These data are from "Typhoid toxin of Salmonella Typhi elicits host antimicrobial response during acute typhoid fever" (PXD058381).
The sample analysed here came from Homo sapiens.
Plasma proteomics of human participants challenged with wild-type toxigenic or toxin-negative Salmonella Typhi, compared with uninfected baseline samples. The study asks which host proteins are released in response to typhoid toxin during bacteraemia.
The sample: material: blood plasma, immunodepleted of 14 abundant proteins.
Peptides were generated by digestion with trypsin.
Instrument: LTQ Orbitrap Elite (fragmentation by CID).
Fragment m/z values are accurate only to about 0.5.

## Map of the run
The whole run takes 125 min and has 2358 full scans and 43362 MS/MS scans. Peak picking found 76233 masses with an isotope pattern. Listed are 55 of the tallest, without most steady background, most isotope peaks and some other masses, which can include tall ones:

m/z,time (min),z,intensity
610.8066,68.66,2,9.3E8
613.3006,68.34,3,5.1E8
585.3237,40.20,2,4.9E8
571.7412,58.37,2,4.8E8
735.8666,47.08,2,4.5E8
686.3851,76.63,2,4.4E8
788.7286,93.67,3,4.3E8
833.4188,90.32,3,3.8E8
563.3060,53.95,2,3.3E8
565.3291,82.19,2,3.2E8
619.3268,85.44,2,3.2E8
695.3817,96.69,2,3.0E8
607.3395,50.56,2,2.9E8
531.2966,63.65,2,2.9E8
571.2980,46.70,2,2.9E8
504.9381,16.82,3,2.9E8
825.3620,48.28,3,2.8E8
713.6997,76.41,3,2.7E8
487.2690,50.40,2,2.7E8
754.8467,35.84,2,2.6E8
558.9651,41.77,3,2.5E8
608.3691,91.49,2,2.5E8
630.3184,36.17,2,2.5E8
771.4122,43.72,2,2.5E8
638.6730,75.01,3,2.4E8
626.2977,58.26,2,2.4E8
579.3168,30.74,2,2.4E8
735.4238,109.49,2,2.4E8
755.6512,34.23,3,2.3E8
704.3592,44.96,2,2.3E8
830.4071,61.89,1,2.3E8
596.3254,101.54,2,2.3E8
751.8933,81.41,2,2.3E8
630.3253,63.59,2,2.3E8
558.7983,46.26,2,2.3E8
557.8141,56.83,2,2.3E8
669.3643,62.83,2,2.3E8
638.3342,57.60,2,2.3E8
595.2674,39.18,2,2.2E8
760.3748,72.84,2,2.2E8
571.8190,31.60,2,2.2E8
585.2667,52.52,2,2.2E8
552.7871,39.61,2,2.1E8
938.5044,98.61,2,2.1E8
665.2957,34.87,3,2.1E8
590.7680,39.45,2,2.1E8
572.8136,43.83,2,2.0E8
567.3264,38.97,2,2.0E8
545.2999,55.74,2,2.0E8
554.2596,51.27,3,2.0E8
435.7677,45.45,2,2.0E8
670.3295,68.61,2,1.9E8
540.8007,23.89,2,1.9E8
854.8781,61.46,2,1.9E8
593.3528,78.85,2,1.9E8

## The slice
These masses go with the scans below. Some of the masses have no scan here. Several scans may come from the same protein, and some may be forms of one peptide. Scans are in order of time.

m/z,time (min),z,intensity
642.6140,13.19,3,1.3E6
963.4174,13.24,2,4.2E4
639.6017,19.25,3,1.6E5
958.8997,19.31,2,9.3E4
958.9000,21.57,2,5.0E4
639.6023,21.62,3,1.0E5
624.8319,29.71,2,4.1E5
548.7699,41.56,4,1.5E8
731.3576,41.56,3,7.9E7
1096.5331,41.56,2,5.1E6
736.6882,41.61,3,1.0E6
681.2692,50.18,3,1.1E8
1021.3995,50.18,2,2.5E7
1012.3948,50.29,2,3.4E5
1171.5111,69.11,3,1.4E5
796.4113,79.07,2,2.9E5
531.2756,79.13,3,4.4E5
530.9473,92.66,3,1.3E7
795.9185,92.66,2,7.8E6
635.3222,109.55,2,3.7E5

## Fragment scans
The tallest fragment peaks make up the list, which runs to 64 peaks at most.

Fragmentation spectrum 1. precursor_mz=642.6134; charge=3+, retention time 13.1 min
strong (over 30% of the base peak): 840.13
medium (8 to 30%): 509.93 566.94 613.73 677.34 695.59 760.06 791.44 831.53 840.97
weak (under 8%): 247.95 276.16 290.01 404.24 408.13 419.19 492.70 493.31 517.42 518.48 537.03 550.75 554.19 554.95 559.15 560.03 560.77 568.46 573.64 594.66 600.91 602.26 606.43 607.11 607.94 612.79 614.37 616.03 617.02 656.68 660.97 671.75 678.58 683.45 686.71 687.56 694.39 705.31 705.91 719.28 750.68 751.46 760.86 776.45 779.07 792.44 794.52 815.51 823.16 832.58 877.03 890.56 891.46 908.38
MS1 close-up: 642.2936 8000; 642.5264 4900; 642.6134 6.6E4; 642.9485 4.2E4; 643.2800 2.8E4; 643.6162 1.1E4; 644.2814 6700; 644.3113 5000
Match: SC(cam)C(cam)EEQNKVNC(cam)LQTR, confident
Fragment matches: {"247.95": "b2", "276.16": "y2", "404.24": "y3", "408.13": "b3", "509.93": "y8++ or b8-H2O++", "517.42": "y4", "537.03": "b4", "566.94": "y9++", "568.46": "b9++", "613.73": "y14+++", "677.34": "y5", "695.59": "y11++", "760.06": "y12++", "791.44": "y6", "792.44": "y6 13C", "840.13": "y13++", "890.56": "y7", "891.46": "y7 13C", "908.38": "b7"}

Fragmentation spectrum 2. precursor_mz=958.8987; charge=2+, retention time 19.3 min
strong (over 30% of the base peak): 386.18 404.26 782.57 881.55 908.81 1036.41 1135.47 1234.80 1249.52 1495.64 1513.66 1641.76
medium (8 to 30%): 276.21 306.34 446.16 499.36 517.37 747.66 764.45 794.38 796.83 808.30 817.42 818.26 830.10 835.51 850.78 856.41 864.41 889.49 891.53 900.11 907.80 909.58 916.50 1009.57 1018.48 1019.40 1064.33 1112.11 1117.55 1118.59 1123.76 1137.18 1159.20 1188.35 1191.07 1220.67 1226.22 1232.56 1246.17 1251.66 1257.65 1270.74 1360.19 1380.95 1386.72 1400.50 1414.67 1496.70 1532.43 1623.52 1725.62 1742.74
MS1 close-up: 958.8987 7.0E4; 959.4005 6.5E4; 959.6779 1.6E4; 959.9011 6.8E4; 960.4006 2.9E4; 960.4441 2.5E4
Against scan 1, this peptide measures about 9.04 Da lighter. The peaks in common include that scan's y2, y3 and y4. Shifted by that mass, divided by the ion's charge: that scan's y6 to 782.57, y7 to 881.55, y13++ to 835.51.
Match: SC(cam)C(cam)EEQNKVNC(triox)LQTR, probable
Fragment matches: {"276.21": "y2", "404.26": "y3", "499.36": "y4-H2O", "517.37": "y4", "764.45": "y6-H2O", "782.57": "y6", "794.38": "b6", "835.51": "y13++", "864.41": "y7-NH3", "881.55": "y7", "1009.57": "y8", "1018.48": "b8-H2O", "1036.41": "b8", "1117.55": "b9-H2O", "1135.47": "b9", "1232.56": "b10-NH3", "1249.52": "b10", "1251.66": "y10", "1400.50": "b11", "1495.64": "b12-H2O", "1496.70": "b12-H2O 13C", "1513.66": "b12", "1641.76": "b13", "1725.62": "b14-NH3", "1742.74": "b14"}

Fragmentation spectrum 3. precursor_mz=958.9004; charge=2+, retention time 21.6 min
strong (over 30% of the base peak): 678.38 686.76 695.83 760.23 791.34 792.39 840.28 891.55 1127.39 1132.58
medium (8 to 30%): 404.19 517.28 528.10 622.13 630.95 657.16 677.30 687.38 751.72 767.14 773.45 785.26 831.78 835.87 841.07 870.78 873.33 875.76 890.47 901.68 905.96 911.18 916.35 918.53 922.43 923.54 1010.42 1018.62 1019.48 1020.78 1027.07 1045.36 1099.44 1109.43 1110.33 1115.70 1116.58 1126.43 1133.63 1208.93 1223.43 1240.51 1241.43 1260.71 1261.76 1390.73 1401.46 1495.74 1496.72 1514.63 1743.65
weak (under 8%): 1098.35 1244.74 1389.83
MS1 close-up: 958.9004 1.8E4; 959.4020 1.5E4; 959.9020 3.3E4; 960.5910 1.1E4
Against scan 1, the neutral mass is about 9.03 Da lighter. The peaks in common include that scan's y3, y4, y5, y6, y7, y11++, y12++ and y13++. Moved by the same mass: scan 1's b4 to 528.10.
Match: SC(triox)C(cam)EEQNKVNC(cam)LQTR, probable
Fragment matches: {"404.19": "y3", "517.28": "y4", "528.10": "b4", "630.95": "y10++", "657.16": "b5", "677.30": "y5", "695.83": "y11++", "760.23": "y12++", "767.14": "b6-H2O", "785.26": "b6", "791.34": "y6", "792.39": "y6 13C", "840.28": "y13++", "890.47": "y7", "1018.62": "y8", "1098.35": "a9", "1109.43": "b9-NH3", "1126.43": "b9", "1132.58": "y9", "1133.63": "y9 13C", "1223.43": "b10-NH3", "1240.51": "b10", "1260.71": "y10", "1389.83": "y11"}

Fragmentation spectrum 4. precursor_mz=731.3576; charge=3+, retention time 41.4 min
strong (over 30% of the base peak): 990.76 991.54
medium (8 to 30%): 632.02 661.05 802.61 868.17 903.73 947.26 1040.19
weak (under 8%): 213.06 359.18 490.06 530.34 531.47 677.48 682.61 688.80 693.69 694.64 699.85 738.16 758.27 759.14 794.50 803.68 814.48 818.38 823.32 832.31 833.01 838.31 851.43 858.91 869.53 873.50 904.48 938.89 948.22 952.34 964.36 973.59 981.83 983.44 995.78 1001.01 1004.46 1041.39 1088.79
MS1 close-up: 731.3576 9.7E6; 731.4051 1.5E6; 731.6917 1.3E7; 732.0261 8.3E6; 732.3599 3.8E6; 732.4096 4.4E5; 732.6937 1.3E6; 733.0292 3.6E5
Match: IVSSAMEPDREYHFGQAVR, confident
Fragment matches: {"213.06": "b2", "530.34": "y5", "531.47": "y5 13C", "632.02": "y10++", "661.05": "y17+++", "677.48": "y6", "738.16": "y12++", "758.27": "b13++", "802.61": "y13++", "814.48": "y7", "851.43": "b15-H2O++", "868.17": "y14++", "903.73": "y15++", "947.26": "y16++", "990.76": "y17++", "1040.19": "y18++"}

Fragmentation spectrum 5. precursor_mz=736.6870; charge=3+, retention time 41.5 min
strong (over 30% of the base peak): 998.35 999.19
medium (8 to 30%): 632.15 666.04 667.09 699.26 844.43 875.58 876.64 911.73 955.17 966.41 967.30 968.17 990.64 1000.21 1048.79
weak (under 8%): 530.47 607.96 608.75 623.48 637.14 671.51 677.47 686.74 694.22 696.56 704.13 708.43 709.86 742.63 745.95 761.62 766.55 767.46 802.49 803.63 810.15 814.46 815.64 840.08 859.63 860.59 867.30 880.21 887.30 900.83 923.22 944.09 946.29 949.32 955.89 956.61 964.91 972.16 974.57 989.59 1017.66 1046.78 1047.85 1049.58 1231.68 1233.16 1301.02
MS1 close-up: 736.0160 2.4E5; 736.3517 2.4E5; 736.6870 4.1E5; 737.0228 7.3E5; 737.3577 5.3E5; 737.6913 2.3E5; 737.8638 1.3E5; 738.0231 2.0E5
Match: no reliable match

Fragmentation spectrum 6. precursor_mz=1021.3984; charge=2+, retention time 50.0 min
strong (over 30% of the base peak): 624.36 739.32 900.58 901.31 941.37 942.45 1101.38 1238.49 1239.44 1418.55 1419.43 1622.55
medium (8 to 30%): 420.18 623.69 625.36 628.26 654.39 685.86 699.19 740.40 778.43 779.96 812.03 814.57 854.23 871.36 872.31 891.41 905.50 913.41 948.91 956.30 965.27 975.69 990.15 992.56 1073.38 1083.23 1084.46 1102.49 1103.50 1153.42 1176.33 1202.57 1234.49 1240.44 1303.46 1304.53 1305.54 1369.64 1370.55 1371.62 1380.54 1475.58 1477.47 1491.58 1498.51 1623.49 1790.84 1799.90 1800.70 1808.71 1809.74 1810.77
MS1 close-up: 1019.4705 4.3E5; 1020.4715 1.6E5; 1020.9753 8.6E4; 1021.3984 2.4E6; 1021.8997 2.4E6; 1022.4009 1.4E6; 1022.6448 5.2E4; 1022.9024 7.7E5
Match: IEGDEEMHC(cam)SDDGFWSK, confident
Fragment matches: {"420.18": "y3", "624.36": "y5", "625.36": "y5 13C", "739.32": "y6", "740.40": "y6 13C", "812.03": "b14++", "814.57": "y13++", "854.23": "y7", "872.31": "y14++", "900.58": "y15++", "913.41": "a8", "941.37": "y8", "942.45": "y8 13C", "1073.38": "a9", "1101.38": "y9", "1102.49": "y9 13C", "1238.49": "y10", "1239.44": "y10 13C", "1303.46": "b11", "1369.64": "y11", "1370.55": "y11 13C", "1418.55": "b12", "1419.43": "b12 13C", "1475.58": "b13", "1498.51": "y12", "1622.55": "b14", "1623.49": "b14 13C", "1808.71": "b15", "1809.74": "b15 13C"}

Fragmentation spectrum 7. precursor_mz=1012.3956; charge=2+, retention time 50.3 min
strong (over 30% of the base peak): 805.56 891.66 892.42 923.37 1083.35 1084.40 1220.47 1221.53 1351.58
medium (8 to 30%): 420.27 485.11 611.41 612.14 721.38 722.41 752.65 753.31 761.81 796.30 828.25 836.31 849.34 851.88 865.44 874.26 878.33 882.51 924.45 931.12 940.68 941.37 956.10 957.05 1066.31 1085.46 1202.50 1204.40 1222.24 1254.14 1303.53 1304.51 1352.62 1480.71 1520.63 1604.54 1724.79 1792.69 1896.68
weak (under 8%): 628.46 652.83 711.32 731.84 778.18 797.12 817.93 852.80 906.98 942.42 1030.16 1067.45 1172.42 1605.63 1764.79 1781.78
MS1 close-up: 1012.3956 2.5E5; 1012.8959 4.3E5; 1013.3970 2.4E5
Compared with scan 6, this peptide measures about 18.01 Da lighter. Recurring here: scan 6's b11 and y3. Shifted by that mass: scan 6's b14 to 1604.54, y6 to 721.38, y7 to 836.31, y8 to 923.37, y9 to 1083.35.
Match: IEGDEEMHC(cam)SDD(-h2o)GFWSK, likely
Fragment matches: {"420.27": "y3", "721.38": "y6", "722.41": "y6 13C", "731.84": "y12-H2O++", "796.30": "y13-H2O++", "805.56": "y13++", "836.31": "y7", "882.51": "y15-H2O++", "891.66": "y15++", "923.37": "y8", "924.45": "y8 13C", "941.37": "b8", "942.42": "b8 13C", "956.10": "y16++", "1066.31": "y9-NH3", "1067.45": "y9-NH3 13C", "1083.35": "y9", "1084.40": "y9 13C", "1202.50": "y10-H2O", "1220.47": "y10", "1221.53": "y10 13C", "1303.53": "b11", "1351.58": "y11", "1352.62": "y11 13C", "1480.71": "y12", "1604.54": "b14", "1605.63": "b14 13C", "1724.79": "y14", "1781.78": "y15"}

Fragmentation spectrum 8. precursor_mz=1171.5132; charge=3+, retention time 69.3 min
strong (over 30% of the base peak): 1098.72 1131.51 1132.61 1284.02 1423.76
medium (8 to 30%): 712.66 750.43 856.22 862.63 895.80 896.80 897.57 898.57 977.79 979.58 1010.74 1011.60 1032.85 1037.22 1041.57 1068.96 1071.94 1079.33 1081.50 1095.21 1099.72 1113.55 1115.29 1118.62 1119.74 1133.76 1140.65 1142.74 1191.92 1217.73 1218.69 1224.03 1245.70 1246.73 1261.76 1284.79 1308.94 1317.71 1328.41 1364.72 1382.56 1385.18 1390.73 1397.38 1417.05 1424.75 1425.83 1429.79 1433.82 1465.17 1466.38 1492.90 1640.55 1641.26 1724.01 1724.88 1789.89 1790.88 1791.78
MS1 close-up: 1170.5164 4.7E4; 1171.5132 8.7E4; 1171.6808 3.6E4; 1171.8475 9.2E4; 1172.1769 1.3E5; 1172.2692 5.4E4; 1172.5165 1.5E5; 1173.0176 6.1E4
Match: GNEALVHHMEVFQC(cam)APEMDSVPHFSGPC(cam)DSK, probable
Fragment matches: {"750.43": "y7", "862.63": "b15++", "895.80": "y16++", "1098.72": "b19++", "1113.55": "y10-H2O", "1118.62": "b10", "1131.51": "y10", "1132.61": "y10 13C", "1191.92": "b21++", "1217.73": "b11", "1218.69": "b11 13C", "1308.94": "b23++", "1317.71": "y12", "1328.41": "y23++", "1364.72": "b12", "1382.56": "b24++", "1425.83": "b25++", "1465.17": "y25++", "1492.90": "b13", "1640.55": "b29++", "1789.89": "y16", "1790.88": "y16 13C"}

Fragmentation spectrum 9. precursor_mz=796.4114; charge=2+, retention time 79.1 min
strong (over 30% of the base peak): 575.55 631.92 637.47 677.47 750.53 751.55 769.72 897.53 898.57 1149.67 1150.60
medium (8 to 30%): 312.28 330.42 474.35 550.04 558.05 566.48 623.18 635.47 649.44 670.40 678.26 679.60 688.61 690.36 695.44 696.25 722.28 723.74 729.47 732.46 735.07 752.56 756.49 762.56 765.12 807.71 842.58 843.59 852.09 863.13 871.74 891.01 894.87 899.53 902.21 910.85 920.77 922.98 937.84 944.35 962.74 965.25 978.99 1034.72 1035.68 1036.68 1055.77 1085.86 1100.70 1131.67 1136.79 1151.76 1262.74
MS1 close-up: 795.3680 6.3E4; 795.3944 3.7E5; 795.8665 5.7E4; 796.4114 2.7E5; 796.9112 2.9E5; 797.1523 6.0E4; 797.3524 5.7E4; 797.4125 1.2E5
Match: ESLLN(deam)HFLYEVAR, probable
Fragment matches: {"312.28": "b3-H2O", "474.35": "y4", "575.55": "y9++", "631.92": "y10++", "637.47": "y5", "677.47": "b6-H2O", "688.61": "y11++", "695.44": "b6", "696.25": "b6 13C", "750.53": "y6", "751.55": "y6 13C", "842.58": "b7", "897.53": "y7", "898.57": "y7 13C", "1034.72": "y8", "1035.68": "y8 13C", "1100.70": "b9-H2O", "1131.67": "y9-H2O", "1149.67": "y9", "1150.60": "y9 13C", "1262.74": "y10"}

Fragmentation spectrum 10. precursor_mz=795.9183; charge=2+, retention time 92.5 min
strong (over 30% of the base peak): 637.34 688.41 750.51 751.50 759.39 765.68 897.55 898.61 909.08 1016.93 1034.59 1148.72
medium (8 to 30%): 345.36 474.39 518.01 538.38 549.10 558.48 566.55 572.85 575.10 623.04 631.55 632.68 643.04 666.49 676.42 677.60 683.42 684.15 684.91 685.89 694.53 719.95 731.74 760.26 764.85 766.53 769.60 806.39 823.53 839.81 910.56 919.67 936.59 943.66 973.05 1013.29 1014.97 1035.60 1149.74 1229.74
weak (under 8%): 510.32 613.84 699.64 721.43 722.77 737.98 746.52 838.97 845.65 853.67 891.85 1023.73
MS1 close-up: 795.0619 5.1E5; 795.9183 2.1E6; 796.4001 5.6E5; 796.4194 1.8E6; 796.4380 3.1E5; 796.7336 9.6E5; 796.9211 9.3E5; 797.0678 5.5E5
Relative to scan 9, this peptide measures about 0.99 Da lighter. The peaks in common include scan 9's y4, y5, y6, y7, y8, y9++ and y10++.
Match: ESLLNHFLYEVAR, confident
Fragment matches: {"345.36": "y3", "474.39": "y4", "518.01": "y8++", "575.10": "y9++", "631.55": "y10++", "637.34": "y5", "676.42": "b6-H2O", "677.60": "b6-H2O 13C", "694.53": "b6", "731.74": "y12++", "750.51": "y6", "751.50": "y6 13C", "823.53": "b7-H2O", "897.55": "y7", "898.61": "y7 13C", "936.59": "b8-H2O", "1034.59": "y8", "1035.60": "y8 13C", "1148.72": "y9", "1149.74": "y9 13C", "1229.74": "b10-NH3"}

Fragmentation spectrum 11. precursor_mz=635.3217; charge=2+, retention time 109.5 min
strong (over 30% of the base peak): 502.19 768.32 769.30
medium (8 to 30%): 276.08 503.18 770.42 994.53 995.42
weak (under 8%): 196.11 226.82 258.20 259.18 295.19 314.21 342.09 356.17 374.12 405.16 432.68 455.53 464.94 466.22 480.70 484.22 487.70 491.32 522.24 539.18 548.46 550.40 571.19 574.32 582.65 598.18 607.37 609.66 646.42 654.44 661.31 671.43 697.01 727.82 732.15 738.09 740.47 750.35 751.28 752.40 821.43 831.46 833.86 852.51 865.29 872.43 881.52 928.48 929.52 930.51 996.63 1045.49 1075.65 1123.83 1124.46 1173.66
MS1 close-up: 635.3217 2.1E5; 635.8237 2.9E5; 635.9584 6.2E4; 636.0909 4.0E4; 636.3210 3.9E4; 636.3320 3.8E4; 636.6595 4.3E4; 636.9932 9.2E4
Match: PPFPTLDPEEK, confident
Fragment matches: {"258.20": "y2-H2O", "276.08": "y2", "314.21": "a3", "342.09": "b3", "405.16": "y3", "484.22": "y4-H2O", "502.19": "y4", "503.18": "y4 13C", "522.24": "b5-H2O", "740.47": "a7", "750.35": "b7-H2O", "768.32": "b7", "769.30": "b7 13C", "831.46": "y7", "928.48": "y8", "929.52": "y8 13C", "994.53": "b9", "1075.65": "y9"}

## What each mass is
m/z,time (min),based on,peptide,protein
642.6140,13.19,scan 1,SC(cam)C(cam)EEQNKVNC(cam)LQTR,AFM
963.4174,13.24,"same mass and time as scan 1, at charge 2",SC(cam)C(cam)EEQNKVNC(cam)LQTR,AFM
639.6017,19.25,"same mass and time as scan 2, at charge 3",SC(cam)C(cam)EEQNKVNC(triox)LQTR,AFM
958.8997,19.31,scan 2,SC(cam)C(cam)EEQNKVNC(triox)LQTR,AFM
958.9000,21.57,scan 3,SC(triox)C(cam)EEQNKVNC(cam)LQTR,AFM
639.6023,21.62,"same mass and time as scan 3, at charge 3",SC(triox)C(cam)EEQNKVNC(cam)LQTR,AFM
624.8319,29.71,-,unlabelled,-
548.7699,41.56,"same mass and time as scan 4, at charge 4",IVSSAMEPDREYHFGQAVR,CFH
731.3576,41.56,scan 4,IVSSAMEPDREYHFGQAVR,CFH
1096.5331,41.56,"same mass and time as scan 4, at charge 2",IVSSAMEPDREYHFGQAVR,CFH
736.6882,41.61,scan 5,unlabelled,-
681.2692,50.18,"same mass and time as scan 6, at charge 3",IEGDEEMHC(cam)SDDGFWSK,CFH
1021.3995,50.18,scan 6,IEGDEEMHC(cam)SDDGFWSK,CFH
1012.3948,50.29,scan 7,IEGDEEMHC(cam)SDD(-h2o)GFWSK (uncertain),"CFH, if the peptide is right"
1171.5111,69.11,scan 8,GNEALVHHMEVFQC(cam)APEMDSVPHFSGPC(cam)DSK,DBH
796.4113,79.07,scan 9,ESLLN(deam)HFLYEVAR,AFM
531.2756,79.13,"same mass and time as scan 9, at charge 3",ESLLN(deam)HFLYEVAR,AFM
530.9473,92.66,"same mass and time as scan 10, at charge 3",ESLLNHFLYEVAR,AFM
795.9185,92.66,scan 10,ESLLNHFLYEVAR,AFM
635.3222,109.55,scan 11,PPFPTLDPEEK,AFM

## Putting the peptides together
- Scans 1, 2, 3, 9, 10 and 11: 3 peptides of Afamin (AFM, P43652). These scans cover residues 137-147, 156-168 and 191-205 of its 599 residues.
- Scans 4 and 6: 2 peptides of Complement factor H (CFH, P08603). These scans cover residues 157-175 and 184-200 of its 1231 residues. Scan 7 may belong here too.